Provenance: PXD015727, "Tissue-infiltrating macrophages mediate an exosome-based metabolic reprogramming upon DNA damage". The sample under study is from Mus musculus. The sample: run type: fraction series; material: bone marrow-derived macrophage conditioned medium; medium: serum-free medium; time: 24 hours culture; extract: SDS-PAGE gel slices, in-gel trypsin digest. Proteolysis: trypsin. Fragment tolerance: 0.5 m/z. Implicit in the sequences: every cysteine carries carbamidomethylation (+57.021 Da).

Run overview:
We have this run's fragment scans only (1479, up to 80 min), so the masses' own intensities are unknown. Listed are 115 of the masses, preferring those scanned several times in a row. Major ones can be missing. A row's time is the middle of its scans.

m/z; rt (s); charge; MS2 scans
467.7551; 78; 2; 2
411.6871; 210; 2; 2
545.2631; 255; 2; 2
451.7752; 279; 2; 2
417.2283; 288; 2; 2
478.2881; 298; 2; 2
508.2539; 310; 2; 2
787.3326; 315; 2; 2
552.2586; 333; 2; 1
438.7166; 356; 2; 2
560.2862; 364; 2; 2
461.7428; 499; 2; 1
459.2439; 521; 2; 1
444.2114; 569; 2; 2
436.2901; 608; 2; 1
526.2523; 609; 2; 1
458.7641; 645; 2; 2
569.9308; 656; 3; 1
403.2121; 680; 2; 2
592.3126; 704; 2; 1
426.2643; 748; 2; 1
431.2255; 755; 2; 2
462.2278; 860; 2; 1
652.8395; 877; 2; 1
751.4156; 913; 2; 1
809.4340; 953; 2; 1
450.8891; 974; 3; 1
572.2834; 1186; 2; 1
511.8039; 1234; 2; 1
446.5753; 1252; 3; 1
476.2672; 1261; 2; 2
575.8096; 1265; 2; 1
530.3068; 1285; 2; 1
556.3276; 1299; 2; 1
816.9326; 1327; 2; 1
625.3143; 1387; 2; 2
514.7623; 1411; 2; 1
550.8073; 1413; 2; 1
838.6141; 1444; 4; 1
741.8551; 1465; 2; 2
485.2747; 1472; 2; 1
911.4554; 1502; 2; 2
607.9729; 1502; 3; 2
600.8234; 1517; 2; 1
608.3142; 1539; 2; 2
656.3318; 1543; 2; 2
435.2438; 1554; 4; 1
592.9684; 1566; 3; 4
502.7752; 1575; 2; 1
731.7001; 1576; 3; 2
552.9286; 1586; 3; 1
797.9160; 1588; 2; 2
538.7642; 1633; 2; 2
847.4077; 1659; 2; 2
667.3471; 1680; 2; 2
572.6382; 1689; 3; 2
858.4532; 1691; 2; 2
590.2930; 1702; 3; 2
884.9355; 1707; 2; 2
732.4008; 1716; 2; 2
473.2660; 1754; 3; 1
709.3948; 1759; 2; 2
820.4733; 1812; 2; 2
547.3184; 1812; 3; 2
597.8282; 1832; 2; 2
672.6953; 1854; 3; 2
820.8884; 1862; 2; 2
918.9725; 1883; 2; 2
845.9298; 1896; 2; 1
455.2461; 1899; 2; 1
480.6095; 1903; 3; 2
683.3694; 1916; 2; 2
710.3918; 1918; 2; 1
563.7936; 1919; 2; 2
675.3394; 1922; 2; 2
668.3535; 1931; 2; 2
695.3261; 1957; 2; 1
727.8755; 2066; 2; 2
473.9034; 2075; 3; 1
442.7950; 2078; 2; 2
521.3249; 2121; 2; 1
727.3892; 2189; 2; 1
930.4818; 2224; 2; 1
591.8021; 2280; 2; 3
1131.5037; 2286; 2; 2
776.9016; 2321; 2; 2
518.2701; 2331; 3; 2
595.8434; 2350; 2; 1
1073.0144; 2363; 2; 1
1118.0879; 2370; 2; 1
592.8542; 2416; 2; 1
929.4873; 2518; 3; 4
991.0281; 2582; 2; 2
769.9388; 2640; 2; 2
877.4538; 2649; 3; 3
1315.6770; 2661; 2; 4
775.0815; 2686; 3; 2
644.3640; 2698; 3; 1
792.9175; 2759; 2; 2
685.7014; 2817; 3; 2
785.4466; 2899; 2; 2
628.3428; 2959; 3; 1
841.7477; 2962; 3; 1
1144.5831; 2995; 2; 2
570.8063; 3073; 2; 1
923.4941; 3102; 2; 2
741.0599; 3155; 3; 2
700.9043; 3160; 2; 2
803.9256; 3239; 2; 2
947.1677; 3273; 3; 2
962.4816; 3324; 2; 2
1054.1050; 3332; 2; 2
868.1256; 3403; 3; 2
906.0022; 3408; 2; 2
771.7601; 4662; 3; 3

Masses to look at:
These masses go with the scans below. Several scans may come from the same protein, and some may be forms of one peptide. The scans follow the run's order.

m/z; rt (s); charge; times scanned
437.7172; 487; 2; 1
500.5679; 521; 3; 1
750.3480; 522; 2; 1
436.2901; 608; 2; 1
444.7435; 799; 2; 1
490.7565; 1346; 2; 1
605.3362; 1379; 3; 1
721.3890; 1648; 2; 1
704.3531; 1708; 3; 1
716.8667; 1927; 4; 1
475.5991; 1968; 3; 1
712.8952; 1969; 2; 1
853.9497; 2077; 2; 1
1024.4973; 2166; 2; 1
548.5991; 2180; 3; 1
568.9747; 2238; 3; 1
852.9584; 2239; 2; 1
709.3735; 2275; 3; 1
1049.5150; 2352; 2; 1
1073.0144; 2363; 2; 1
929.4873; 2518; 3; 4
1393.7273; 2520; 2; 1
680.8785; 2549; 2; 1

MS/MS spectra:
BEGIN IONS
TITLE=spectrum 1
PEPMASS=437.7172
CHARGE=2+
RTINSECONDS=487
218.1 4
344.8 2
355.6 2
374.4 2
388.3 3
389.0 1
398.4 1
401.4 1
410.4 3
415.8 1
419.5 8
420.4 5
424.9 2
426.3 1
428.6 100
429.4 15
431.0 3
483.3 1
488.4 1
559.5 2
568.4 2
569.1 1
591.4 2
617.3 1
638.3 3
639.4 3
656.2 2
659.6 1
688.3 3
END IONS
Marked peaks: 428.6 = prec-18^2; 218.1 = y2; 639.4 = b7-18; 688.3 = y7; 374.4 = y4
Ranked matches:
1. EGEANGVAK: high
From: Signal transducer and activator of transcription 1 (Stat1, P42225)

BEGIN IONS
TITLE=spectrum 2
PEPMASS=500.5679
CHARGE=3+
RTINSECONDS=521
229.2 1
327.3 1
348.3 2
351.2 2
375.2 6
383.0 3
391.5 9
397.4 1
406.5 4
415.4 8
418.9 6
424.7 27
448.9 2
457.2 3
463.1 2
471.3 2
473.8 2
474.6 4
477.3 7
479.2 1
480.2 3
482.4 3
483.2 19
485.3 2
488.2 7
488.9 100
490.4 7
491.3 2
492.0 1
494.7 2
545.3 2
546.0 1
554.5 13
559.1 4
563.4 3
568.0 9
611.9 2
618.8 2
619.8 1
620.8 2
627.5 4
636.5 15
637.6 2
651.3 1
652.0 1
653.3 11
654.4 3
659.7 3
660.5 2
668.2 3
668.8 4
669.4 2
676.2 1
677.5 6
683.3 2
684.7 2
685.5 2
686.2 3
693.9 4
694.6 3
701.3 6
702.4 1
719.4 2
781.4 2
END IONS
Marked peaks: 636.5 = y10^2; 554.5 = b9-18^2; 653.3 = y5; 391.5 = y6^2; 568.0 = y9^2; 415.4 = b7-18^2; 375.2 = y3; 693.9 = y11^2; 563.4 = b9^2; 654.4 = y5 isotope; 719.4 = b6; 781.4 = y6; 448.9 = y7^2
Ranked matches:
1. IDHHTDKYDNNK: high
From: Coagulation factor XIII A chain (F13a1, Q8BH61)

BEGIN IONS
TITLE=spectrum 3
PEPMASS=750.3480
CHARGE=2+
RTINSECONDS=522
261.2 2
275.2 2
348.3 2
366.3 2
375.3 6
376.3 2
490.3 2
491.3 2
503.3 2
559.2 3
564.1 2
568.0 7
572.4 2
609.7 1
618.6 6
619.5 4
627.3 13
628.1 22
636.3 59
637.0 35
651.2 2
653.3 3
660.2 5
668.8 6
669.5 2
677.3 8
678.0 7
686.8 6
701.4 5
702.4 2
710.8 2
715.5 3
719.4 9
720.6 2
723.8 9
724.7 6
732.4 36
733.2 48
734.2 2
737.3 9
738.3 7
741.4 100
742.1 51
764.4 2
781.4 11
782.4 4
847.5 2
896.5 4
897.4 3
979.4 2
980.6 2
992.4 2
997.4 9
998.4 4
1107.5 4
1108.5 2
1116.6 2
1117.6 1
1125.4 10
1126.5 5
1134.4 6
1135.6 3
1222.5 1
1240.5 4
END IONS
The same neutral mass as scan 2, in a different charge state and at about the same time. Shared peaks include scan 2's b6, y3, y5, y6, y9^2 and y10^2.
Marked peaks: 741.4 = prec-18^2; 636.3 = y10^2; 627.3 = y10-18^2; 781.4 = y6; 1125.4 = b9; 997.4 = y8; 719.4 = b6; 568.0 = y9^2; 375.3 = y3; 1134.4 = y9; 1126.5 = b9 isotope; 701.4 = b6-18; 1107.5 = b9-18; 782.4 = y6 isotope; 998.4 = y8 isotope; 896.5 = y7; 653.3 = y5; 992.4 = b8-18; 366.3 = b3; 979.4 = y8-18; 348.3 = b3-18; 503.3 = b4; 376.3 = y3 isotope; 702.4 = b6-18 isotope; 980.6 = y8-18 isotope; 490.3 = y4
Ranked matches:
1. IDHHTDKYDNNK: high
From: Coagulation factor XIII A chain (F13a1, Q8BH61)

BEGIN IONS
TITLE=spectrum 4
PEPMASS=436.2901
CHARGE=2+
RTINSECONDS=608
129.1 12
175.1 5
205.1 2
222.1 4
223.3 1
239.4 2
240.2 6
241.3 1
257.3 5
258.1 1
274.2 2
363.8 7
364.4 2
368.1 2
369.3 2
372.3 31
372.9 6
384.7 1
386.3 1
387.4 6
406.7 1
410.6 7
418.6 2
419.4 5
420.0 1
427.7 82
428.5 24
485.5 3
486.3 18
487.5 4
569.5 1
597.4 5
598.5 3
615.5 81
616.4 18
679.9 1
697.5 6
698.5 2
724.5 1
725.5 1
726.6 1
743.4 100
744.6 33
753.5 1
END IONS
Marked peaks: 743.4 = y6; 427.7 = prec-18^2; 615.5 = y5; 744.6 = y6 isotope; 372.3 = y6^2; 616.4 = y5 isotope; 486.3 = y4; 697.5 = b6; 240.2 = b2-17; 387.4 = y3; 597.4 = y5-18; 175.1 = y1; 487.5 = y4 isotope; 485.5 = b4; 698.5 = b6 isotope; 239.4 = b2-18
Ranked matches:
1. KKEVLVR: high
From: Coagulation factor XIII A chain (F13a1, Q8BH61)

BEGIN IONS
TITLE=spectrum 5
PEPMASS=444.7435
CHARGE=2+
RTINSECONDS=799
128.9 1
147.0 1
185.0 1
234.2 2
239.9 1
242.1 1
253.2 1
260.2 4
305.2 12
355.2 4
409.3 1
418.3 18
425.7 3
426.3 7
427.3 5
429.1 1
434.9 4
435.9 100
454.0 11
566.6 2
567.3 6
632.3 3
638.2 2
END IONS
Marked peaks: 435.9 = prec-18^2; 418.3 = y4; 305.2 = y3; 454.0 = b4-17; 567.3 = b5-17; 355.2 = b3-17; 632.3 = y6; 234.2 = y2
Ranked matches:
1. QQDVIASK: high
From: Lactotransferrin (Ltf, P08071)

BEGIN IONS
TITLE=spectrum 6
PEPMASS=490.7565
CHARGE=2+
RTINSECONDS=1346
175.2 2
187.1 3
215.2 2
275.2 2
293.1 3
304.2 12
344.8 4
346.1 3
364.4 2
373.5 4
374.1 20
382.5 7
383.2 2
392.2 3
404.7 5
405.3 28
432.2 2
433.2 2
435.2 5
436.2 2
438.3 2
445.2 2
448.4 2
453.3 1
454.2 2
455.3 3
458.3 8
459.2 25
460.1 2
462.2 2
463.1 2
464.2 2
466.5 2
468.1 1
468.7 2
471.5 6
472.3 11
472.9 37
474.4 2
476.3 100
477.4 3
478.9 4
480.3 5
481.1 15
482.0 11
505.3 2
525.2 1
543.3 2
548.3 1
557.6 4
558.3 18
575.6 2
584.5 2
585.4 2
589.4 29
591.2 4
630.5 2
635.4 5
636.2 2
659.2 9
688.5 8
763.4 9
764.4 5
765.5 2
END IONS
Marked peaks: 476.3 = y4; 589.4 = y5; 405.3 = y3; 304.2 = y2; 688.5 = y6; 458.3 = y4-18; 344.8 = y6^2; 392.2 = b3; 477.4 = y4 isotope; 293.1 = b2
Ranked matches:
1. EYVIATER: high
From: Lactotransferrin (Ltf, P08071)

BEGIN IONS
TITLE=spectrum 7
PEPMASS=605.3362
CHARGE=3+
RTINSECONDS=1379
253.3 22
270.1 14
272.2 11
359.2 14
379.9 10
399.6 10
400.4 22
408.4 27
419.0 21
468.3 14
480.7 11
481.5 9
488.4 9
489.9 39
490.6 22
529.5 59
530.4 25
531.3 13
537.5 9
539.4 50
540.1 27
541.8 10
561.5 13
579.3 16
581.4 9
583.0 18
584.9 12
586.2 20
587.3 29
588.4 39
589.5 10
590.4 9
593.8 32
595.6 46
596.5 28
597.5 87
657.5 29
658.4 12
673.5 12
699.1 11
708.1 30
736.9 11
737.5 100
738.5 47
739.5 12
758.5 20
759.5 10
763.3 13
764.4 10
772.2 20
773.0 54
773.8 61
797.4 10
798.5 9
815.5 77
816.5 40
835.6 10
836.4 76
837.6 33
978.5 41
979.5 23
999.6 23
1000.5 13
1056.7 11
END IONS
Marked peaks: 737.5 = b7; 815.5 = y7; 836.4 = b8; 773.0 = y14^2; 539.4 = y9^2; 738.5 = b7 isotope; 978.5 = y8; 816.5 = y7 isotope; 489.9 = y8^2; 837.6 = b8 isotope; 708.1 = b13^2; 657.5 = y5; 408.4 = y7^2; 979.5 = y8 isotope; 999.6 = b9; 253.3 = b2-17; 400.4 = y3; 419.0 = b8^2; 758.5 = y6; 772.2 = b14^2; 579.3 = b11^2; 270.1 = b2; 1000.5 = b9 isotope; 658.4 = y5 isotope; 272.2 = y2; 1056.7 = b10; 379.9 = y6^2; 759.5 = y6 isotope; 797.4 = y7-18; 537.5 = b5
Ranked matches:
1. LRPVAAEVYGTKEQPR: high
From: Lactotransferrin (Ltf, P08071)

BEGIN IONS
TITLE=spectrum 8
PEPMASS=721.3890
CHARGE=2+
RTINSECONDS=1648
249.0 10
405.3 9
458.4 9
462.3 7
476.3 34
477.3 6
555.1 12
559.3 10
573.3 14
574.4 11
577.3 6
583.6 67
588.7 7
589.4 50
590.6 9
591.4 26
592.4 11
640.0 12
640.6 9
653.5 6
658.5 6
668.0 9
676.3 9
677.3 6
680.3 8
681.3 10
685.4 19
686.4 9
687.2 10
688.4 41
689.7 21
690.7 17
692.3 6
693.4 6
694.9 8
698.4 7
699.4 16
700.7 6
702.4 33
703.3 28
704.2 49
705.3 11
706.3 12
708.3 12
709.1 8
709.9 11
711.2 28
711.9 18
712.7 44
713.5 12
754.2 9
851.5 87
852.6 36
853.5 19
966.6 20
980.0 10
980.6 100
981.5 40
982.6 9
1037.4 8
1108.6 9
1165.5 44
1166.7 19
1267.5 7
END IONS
Relative to scan 6, this peptide measures about 461.26 Da heavier. Shared peaks include that scan's y3, y4, y5 and y6. Shifted by that mass: that scan's b3 to 853.5 (b7 here).
Marked peaks: 980.6 = y8; 851.5 = y7; 583.6 = y10^2; 589.4 = y5; 1165.5 = y10; 712.7 = prec-18^2; 688.4 = y6; 981.5 = y8 isotope; 852.6 = y7 isotope; 476.3 = y4; 591.4 = b5; 966.6 = b8; 853.5 = b7; 573.3 = b5-18; 555.1 = y9^2; 640.0 = y11^2; 592.4 = b5 isotope; 405.3 = y3; 590.6 = y5 isotope; 1108.6 = y9; 462.3 = b4; 477.3 = y4 isotope
Ranked matches:
1. YLGKEYVIATER: high
From: Lactotransferrin (Ltf, P08071)

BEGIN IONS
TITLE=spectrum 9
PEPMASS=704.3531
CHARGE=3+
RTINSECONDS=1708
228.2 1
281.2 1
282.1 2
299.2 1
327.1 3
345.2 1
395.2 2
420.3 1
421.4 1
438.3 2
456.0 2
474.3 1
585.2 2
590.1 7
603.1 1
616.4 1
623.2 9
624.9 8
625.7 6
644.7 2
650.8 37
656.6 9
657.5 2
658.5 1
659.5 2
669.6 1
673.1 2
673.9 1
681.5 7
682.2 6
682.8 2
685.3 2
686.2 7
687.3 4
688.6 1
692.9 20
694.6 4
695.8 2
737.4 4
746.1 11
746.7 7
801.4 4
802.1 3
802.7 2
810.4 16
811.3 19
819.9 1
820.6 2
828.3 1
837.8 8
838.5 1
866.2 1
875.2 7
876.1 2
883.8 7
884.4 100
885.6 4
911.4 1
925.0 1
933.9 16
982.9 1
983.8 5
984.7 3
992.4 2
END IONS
Marked peaks: 884.4 = y14^2; 650.8 = y16-18^3 or y16-17^3; 692.9 = b13-18^2; 810.4 = y13^2; 933.9 = y15^2; 746.1 = y12^2; 656.6 = y16^3; 837.8 = b15^2; 624.9 = y10^2; 681.5 = y11^2; 801.4 = y13-18^2; 327.1 = b4-18
Ranked matches:
1. GSTVFEELPNKAERDQYK: high
From: Lactotransferrin (Ltf, P08071)

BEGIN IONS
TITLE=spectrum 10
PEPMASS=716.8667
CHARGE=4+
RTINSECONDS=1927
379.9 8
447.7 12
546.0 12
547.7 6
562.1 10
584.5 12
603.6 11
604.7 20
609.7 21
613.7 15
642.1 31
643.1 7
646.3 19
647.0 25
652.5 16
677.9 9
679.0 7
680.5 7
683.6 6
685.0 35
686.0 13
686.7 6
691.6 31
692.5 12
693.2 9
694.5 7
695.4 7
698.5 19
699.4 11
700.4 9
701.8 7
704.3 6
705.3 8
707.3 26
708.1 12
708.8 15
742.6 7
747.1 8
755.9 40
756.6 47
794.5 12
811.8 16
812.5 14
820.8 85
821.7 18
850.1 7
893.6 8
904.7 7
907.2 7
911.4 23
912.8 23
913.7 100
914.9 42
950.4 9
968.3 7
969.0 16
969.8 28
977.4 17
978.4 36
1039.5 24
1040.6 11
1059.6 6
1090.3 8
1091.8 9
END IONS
Marked peaks: 913.7 = y14^2; 820.8 = y13^2; 755.9 = y12^2; 685.0 = y16^3; 691.6 = y11^2; 642.1 = y10^2; 1039.5 = b9; 911.4 = b8; 977.4 = y15^2; 613.7 = b10^2; 812.5 = b7; 584.5 = y5; 794.5 = b7-18; 1040.6 = b9 isotope; 562.1 = y9^2; 1091.8 = b17^2; 677.9 = b11^2; 950.4 = b15^2; 904.7 = y14-18^2; 742.6 = b12^2
Ranked matches:
1. EIRPNTTVQWEEVCRPWVSGHRK: high
From: Coagulation factor XIII A chain (F13a1, Q8BH61)

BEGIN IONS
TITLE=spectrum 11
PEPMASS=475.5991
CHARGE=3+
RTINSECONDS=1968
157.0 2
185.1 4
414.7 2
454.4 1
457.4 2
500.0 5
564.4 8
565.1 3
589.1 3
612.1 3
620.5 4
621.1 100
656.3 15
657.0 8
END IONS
Marked peaks: 621.1 = y11^2; 656.3 = y12^2; 564.4 = y10^2; 500.0 = y9^2; 185.1 = b2; 157.0 = a2
Ranked matches:
1. LALETALM(ox)YGAKK: fairly high
From: Coagulation factor XIII A chain (F13a1, Q8BH61)

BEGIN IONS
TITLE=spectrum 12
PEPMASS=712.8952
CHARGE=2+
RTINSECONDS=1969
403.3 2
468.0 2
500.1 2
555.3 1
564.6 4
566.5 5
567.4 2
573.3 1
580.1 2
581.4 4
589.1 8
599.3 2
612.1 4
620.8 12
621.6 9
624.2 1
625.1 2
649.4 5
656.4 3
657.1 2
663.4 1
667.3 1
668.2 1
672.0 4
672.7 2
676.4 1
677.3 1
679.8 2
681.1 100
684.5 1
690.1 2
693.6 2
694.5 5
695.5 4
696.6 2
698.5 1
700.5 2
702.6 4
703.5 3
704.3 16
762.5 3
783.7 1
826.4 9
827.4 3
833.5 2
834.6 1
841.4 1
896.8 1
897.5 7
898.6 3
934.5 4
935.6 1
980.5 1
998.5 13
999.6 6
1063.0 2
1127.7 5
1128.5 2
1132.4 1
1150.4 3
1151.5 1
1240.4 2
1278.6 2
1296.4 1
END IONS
The same neutral mass as scan 11, at another charge and at about the same time. Recurring here: scan 11's y10^2, y11^2 and y12^2.
Marked peaks: 998.5 = y9; 620.8 = y11^2; 826.4 = y7; 897.5 = y8; 999.6 = y9 isotope; 1127.7 = y10; 694.5 = b7-18; 566.5 = y5; 564.6 = y10^2; 581.4 = b6-18; 656.4 = y12^2; 827.4 = y7 isotope; 898.6 = y8 isotope; 1128.5 = y10 isotope; 403.3 = y4; 599.3 = b6; 567.4 = y5 isotope
Ranked matches:
1. LALETALM(ox)YGAKK: high
From: Coagulation factor XIII A chain (F13a1, Q8BH61)

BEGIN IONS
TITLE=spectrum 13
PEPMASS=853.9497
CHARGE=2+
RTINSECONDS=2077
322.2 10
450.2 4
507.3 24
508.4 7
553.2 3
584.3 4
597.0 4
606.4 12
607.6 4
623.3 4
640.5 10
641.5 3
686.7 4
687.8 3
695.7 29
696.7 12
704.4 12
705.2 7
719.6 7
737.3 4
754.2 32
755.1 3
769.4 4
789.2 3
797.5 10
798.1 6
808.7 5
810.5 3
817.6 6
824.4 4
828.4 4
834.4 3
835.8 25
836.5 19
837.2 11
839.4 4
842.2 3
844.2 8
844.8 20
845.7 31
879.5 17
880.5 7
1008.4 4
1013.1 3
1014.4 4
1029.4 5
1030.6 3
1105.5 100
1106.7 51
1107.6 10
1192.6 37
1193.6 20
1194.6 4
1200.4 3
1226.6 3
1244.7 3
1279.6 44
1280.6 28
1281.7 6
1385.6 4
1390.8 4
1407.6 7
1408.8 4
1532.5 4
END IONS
Marked peaks: 1105.5 = y9; 1279.6 = y11; 1192.6 = y10; 754.2 = y13^2; 1280.6 = y11 isotope; 507.3 = y4; 844.8 = prec-18^2; 1193.6 = y10 isotope; 879.5 = y7; 704.4 = y12^2; 606.4 = y5; 640.5 = y11^2; 322.2 = y2; 797.5 = y14^2; 508.4 = y4 isotope; 719.6 = y6; 880.5 = y7 isotope; 607.6 = y5 isotope; 1385.6 = b13; 1390.8 = y12-17; 828.4 = b8; 597.0 = y10^2; 450.2 = y3; 584.3 = b6-18; 553.2 = y9^2; 810.5 = b8-18
Ranked matches:
1. LSVQSSPECIVGKFR: high
From: Coagulation factor XIII A chain (F13a1, Q8BH61)

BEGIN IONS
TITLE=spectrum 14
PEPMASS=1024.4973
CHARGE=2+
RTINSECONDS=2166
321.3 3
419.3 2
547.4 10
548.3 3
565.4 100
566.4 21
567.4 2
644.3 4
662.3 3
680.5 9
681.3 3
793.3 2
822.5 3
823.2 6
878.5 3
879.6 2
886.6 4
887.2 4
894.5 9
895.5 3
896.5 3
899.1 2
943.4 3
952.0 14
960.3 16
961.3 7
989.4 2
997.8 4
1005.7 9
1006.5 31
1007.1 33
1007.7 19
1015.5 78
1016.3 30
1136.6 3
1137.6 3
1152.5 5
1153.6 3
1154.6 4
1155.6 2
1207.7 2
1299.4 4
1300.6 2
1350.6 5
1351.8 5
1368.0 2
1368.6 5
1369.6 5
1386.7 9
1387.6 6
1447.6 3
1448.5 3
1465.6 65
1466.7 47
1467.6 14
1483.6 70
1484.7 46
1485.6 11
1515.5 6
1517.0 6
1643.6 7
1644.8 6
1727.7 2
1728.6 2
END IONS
Marked peaks: 565.4 = y5; 1015.5 = prec-18^2; 1483.6 = b12; 1465.6 = b12-18; 1466.7 = b12-18 isotope; 1484.7 = b12 isotope; 1006.5 = y9-17; 566.4 = y5 isotope; 960.3 = y16^2; 547.4 = y5-18; 1005.7 = y9-18; 1386.7 = y12; 894.5 = y8; 680.5 = y6; 1387.6 = y12 isotope; 1350.6 = b11-18; 1152.5 = y10; 1154.6 = b9; 886.6 = y15^2; 644.3 = b5-18; 895.5 = y8 isotope; 878.5 = b7-18; 1153.6 = y10 isotope; 1136.6 = b9-18; 321.3 = y3; 822.5 = y14^2; 681.3 = y6 isotope; 793.3 = y7; 1728.6 = b14 isotope; 1155.6 = b9 isotope; 1727.7 = b14
Ranked matches:
1. EFKKESFEETLDPFSSK: high
From: Coagulation factor XIII A chain (F13a1, Q8BH61)

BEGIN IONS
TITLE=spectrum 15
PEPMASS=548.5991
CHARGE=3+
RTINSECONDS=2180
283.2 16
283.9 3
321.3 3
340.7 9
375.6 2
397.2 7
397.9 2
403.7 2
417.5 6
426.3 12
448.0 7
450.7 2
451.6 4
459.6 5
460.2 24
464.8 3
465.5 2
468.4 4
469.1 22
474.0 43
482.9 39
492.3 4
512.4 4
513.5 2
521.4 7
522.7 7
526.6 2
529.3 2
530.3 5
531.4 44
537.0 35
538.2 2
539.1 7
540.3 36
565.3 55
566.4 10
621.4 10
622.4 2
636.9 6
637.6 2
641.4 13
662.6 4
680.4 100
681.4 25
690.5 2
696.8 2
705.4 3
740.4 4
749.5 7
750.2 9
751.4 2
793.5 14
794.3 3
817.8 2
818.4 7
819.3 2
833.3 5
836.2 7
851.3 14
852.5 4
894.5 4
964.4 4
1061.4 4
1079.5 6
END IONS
Against scan 14, this peptide measures about 404.20 Da lighter. Recurring here: scan 14's y3, y5, y6, y7 and y8. Shifted by that mass: scan 14's b9 to 750.2 (b6 here), b12 to 1079.5 (b9 here).
Marked peaks: 680.4 = y6; 565.3 = y5; 531.4 = b9-18^2; 474.0 = b8-18^2; 482.9 = b8^2; 540.3 = b9^2; 681.4 = y6 isotope; 283.2 = y5^2; 851.3 = b7; 793.5 = y7; 641.4 = y11-18^2; 426.3 = b7^2; 566.4 = y5 isotope; 621.4 = b5; 750.2 = b6; 340.7 = y6^2; 448.0 = y8^2; 397.2 = y7^2; 1079.5 = b9; 964.4 = b8; 468.4 = y4; 492.3 = b4; 512.4 = y9^2; 894.5 = y8; 794.3 = y7 isotope; 321.3 = y3; 751.4 = b6 isotope; 622.4 = b5 isotope
Ranked matches:
1. KESFEETLDPFSSK: high
From: Coagulation factor XIII A chain (F13a1, Q8BH61)

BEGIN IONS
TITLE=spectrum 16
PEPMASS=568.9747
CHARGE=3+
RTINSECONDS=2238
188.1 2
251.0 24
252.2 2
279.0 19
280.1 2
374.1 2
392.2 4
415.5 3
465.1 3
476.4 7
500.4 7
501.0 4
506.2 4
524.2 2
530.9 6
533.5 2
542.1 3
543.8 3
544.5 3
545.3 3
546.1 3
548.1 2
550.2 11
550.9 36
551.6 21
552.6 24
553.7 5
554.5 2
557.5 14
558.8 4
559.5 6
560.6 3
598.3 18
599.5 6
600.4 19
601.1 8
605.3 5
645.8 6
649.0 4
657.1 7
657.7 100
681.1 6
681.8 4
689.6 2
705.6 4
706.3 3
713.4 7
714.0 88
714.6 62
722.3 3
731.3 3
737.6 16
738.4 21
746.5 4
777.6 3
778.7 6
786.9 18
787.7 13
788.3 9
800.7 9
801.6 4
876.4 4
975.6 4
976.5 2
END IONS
Marked peaks: 657.7 = y11^2; 714.0 = y12^2; 550.9 = y9^2; 251.0 = a2; 600.4 = y10^2; 279.0 = b2; 786.9 = y13-17^2 or y13-18^2; 500.4 = y8^2; 605.3 = b5; 392.2 = b3; 876.4 = b8; 506.2 = b4; 706.3 = b6
Ranked matches:
1. DYLNVTAVHLFKER: high
From: Coagulation factor XIII A chain (F13a1, Q8BH61)

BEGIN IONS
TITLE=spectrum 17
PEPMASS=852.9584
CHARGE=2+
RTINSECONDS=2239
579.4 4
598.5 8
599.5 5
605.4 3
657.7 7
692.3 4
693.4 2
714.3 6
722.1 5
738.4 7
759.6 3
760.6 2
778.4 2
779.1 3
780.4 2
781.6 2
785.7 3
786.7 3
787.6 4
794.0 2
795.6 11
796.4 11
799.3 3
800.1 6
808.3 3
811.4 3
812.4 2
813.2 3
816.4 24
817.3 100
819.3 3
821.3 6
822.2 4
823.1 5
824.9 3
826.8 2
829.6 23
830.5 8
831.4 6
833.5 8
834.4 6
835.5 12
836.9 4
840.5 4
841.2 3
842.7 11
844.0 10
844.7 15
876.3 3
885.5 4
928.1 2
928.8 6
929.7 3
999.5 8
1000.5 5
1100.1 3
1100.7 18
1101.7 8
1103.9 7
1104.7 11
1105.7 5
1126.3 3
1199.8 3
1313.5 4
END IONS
Marked peaks: 829.6 = y6; 1100.7 = y9; 795.6 = y13^2; 844.0 = prec-18^2; 1101.7 = y9 isotope; 830.5 = y6 isotope; 579.4 = y4; 605.4 = b5; 1199.8 = y10
Ranked matches:
1. DYLNVTAVHLFKER: high
From: Coagulation factor XIII A chain (F13a1, Q8BH61)

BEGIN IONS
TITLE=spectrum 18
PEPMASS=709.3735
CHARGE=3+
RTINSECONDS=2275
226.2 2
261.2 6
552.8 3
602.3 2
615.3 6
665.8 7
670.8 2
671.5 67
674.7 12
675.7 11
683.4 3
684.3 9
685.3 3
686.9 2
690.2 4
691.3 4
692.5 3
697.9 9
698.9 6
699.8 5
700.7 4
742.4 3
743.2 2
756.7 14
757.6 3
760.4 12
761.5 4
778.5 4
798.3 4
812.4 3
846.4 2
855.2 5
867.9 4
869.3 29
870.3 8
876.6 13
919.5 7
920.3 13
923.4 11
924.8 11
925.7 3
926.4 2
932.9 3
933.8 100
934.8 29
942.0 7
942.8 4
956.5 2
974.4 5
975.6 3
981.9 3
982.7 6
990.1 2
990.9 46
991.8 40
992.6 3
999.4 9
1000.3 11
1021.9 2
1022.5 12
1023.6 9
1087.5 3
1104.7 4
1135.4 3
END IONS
Marked peaks: 933.8 = b15^2; 671.5 = y16^3; 990.9 = b16^2; 869.3 = b14^2; 756.7 = b12^2; 674.7 = b11^2 or y11-18^2; 1022.5 = b8; 760.4 = b6; 923.4 = b7; 684.3 = y11^2; 1023.6 = b8 isotope; 261.2 = y2; 615.3 = y5; 761.5 = b6 isotope; 1104.7 = y9; 778.5 = y6; 552.8 = y9^2; 742.4 = b6-18
Ranked matches:
1. DLFRVEYVIGRYPQENK: high
From: Coagulation factor XIII A chain (F13a1, Q8BH61)

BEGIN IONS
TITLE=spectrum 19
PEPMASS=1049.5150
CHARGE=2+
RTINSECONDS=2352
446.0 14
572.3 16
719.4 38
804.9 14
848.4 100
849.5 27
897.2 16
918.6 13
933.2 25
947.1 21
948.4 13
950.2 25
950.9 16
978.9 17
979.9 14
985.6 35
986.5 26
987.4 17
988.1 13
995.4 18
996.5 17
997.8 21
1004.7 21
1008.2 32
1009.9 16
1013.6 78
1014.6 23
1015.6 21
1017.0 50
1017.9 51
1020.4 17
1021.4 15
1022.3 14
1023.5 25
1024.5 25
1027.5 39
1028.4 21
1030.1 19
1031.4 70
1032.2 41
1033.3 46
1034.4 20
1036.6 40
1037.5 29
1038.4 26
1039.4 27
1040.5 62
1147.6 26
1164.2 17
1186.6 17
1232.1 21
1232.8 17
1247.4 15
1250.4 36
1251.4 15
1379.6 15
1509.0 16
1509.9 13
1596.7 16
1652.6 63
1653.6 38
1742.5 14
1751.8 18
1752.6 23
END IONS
Marked peaks: 848.4 = y7; 1652.6 = y15; 1040.5 = prec-18^2; 719.4 = y6; 1653.6 = y15 isotope; 1250.4 = b13; 985.6 = y18^2; 849.5 = y7 isotope; 1147.6 = y10; 950.2 = y17^2; 1752.6 = y16 isotope; 1751.8 = y16; 1509.0 = y13; 572.3 = y5 or b7-18; 1379.6 = b14; 1251.4 = b13 isotope; 446.0 = b5; 1509.9 = y13 isotope
Ranked matches:
1. GAAM(ox)VGSDM(ox)VVTVEFTNPLK: high
From: Coagulation factor XIII A chain (F13a1, Q8BH61)

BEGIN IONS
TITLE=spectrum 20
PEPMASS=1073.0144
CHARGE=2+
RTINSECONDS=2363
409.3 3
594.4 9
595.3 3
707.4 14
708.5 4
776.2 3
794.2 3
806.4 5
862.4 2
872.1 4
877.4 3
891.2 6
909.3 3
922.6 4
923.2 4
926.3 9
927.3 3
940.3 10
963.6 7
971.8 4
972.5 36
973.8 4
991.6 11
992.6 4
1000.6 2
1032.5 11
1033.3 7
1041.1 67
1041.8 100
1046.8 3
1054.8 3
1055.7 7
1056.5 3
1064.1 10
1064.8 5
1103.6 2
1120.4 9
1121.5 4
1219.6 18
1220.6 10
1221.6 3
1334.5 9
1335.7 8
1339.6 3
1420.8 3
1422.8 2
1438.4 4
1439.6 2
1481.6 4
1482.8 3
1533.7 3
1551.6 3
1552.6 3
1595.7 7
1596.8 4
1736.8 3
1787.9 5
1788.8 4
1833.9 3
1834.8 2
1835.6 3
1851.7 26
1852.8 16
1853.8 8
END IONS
Marked peaks: 972.5 = y17^2; 1851.7 = b17; 1219.6 = y11; 1852.8 = b17 isotope; 707.4 = y6; 991.6 = y9; 1220.6 = y11 isotope; 1064.1 = prec-18^2; 594.4 = y5; 1334.5 = y12; 926.3 = b8; 1120.4 = y10; 1595.7 = y14; 806.4 = y7; 1481.6 = y13; 992.6 = y9 isotope; 922.6 = y16^2; 1438.4 = b13; 1121.5 = y10 isotope; 872.1 = y15^2; 1596.8 = y14 isotope; 708.5 = y6 isotope; 1551.6 = b14; 1339.6 = b12; 1482.8 = y13 isotope; 794.2 = b7-17; 409.3 = y3; 595.3 = y5 isotope; 877.4 = y8; 909.3 = b8-17; 927.3 = b8 isotope; 1833.9 = b17-18; 1736.8 = b16; 1552.6 = b14 isotope; 1533.7 = b14-18; 1103.6 = y10-17
Ranked matches:
1. SDVTM(ox)NFDVENAVLGKDFK: high
From: Coagulation factor XIII A chain (F13a1, Q8BH61)

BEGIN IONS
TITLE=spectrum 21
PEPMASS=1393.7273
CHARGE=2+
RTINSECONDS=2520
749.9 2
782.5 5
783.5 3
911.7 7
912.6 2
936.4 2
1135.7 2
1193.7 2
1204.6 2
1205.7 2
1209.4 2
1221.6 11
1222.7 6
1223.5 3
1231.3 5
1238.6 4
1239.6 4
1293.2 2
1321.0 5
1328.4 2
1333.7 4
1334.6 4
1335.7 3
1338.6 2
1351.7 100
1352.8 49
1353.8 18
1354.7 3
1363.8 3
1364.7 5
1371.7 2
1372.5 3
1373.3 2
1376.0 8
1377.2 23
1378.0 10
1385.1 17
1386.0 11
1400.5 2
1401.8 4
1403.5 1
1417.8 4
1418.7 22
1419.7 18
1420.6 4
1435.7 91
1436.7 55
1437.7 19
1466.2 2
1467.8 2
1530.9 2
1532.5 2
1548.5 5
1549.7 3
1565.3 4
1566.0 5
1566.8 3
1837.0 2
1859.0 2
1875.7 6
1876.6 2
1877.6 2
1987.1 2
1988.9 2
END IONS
Marked peaks: 1351.7 = y12; 1435.7 = b14; 1436.7 = b14 isotope; 1352.8 = y12 isotope; 1418.7 = b14-17; 1419.7 = b14-17 isotope; 1385.1 = prec-18^2; 1221.6 = b12; 911.7 = y8; 1222.7 = b12 isotope; 782.5 = y7; 1566.0 = y14; 1333.7 = y12-18; 1238.6 = y11; 1334.6 = y12-18 isotope; 1417.8 = b14-18; 912.6 = y8 isotope; 1193.7 = a12; 1204.6 = b12-17
Ranked matches:
1. RAVPPNNSNAAEVDLPTEELQGLVPR: fairly high
From: Coagulation factor XIII A chain (F13a1, Q8BH61)

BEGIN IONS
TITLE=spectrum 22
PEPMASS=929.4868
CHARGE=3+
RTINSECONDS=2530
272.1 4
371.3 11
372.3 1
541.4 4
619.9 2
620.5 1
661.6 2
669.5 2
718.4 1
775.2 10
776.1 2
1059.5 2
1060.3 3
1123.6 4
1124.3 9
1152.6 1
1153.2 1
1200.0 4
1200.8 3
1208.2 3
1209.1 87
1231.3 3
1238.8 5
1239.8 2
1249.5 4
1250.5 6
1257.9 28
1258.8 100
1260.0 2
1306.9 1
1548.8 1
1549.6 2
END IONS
Marked peaks: 1257.9 = b24^2; 371.3 = y3; 775.2 = b15^2; 1238.8 = y11; 272.1 = y2; 541.4 = y5; 1239.8 = y11 isotope; 669.5 = y6; 1548.8 = b15; 372.3 = y3 isotope
Ranked matches:
1. RAVPPNNSNAAEVDLPTEELQGLVPR: fairly high
From: Coagulation factor XIII A chain (F13a1, Q8BH61)

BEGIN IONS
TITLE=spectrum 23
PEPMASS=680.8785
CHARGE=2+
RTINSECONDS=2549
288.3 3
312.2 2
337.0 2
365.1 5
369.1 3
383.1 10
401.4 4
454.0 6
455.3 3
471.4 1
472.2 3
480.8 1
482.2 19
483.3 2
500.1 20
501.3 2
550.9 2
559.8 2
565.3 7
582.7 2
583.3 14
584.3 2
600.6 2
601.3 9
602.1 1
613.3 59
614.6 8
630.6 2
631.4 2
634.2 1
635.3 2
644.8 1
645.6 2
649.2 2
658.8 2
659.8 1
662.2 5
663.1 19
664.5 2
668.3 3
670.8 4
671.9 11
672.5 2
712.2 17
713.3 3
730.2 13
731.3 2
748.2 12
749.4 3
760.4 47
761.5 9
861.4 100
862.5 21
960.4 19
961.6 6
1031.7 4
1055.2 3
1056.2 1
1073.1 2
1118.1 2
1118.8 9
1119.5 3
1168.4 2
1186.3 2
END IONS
Marked peaks: 861.4 = y7; 613.3 = y5; 760.4 = y6; 862.5 = y7 isotope; 500.1 = b5; 960.4 = b9 or y8; 482.2 = b5-18; 583.3 = b6-18; 730.2 = b7-18; 748.2 = b7; 671.9 = prec-18^2; 383.1 = b4-18 or y3-18; 601.3 = b6; 761.5 = y6 isotope; 1118.8 = y10; 1031.7 = y9; 472.2 = a5; 288.3 = y2; 483.3 = b5-18 isotope; 584.3 = b6-18 isotope; 731.3 = b7-18 isotope; 312.2 = b3-18; 501.3 = b5 isotope; 602.1 = b6 isotope
Ranked matches:
1. ELSAVTFPDIIR: high
From: Signal transducer and activator of transcription 1 (Stat1, P42225)

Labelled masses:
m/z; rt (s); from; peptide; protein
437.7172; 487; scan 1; EGEANGVAK; Stat1
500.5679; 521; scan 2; IDHHTDKYDNNK; F13a1
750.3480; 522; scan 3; IDHHTDKYDNNK; F13a1
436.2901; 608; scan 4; KKEVLVR; F13a1
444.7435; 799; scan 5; QQDVIASK; Ltf
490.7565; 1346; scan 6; EYVIATER; Ltf
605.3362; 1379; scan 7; LRPVAAEVYGTKEQPR; Ltf
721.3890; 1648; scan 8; YLGKEYVIATER; Ltf
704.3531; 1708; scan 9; GSTVFEELPNKAERDQYK; Ltf
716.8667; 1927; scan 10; EIRPNTTVQWEEVCRPWVSGHRK; F13a1
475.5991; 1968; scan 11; LALETALM(ox)YGAKK; F13a1
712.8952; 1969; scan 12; LALETALM(ox)YGAKK; F13a1
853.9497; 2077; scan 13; LSVQSSPECIVGKFR; F13a1
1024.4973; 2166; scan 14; EFKKESFEETLDPFSSK; F13a1
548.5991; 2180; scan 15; KESFEETLDPFSSK; F13a1
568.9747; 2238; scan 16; DYLNVTAVHLFKER; F13a1
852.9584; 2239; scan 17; DYLNVTAVHLFKER; F13a1
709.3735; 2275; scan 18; DLFRVEYVIGRYPQENK; F13a1
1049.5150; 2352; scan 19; GAAM(ox)VGSDM(ox)VVTVEFTNPLK; F13a1
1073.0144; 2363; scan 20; SDVTM(ox)NFDVENAVLGKDFK; F13a1
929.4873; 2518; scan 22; RAVPPNNSNAAEVDLPTEELQGLVPR; F13a1
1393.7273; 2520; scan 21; RAVPPNNSNAAEVDLPTEELQGLVPR; F13a1
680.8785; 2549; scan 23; ELSAVTFPDIIR; Stat1

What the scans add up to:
- Scans 1 and 23: 2 peptides of Signal transducer and activator of transcription 1 (Stat1, P42225). These scans cover residues 181-189 and 638-649 of its 749 residues.
- Scans 2, 3, 4, 10, 11, 12, 13, 14, 15, 16, 17, 18, 19, 20, 21 and 22: 12 peptides of Coagulation factor XIII A chain (F13a1, Q8BH61). These scans cover residues 13-38, 44-57, 63-74, 98-114, 145-159, 493-505, 517-535, 568-591, 639-658 and 683-705 of its 732 residues.
- Scans 5, 6, 7, 8 and 9: 5 peptides of Lactotransferrin (Ltf, P08071). These scans cover residues 92-107, 229-246, 353-360 and 678-689 of its 707 residues.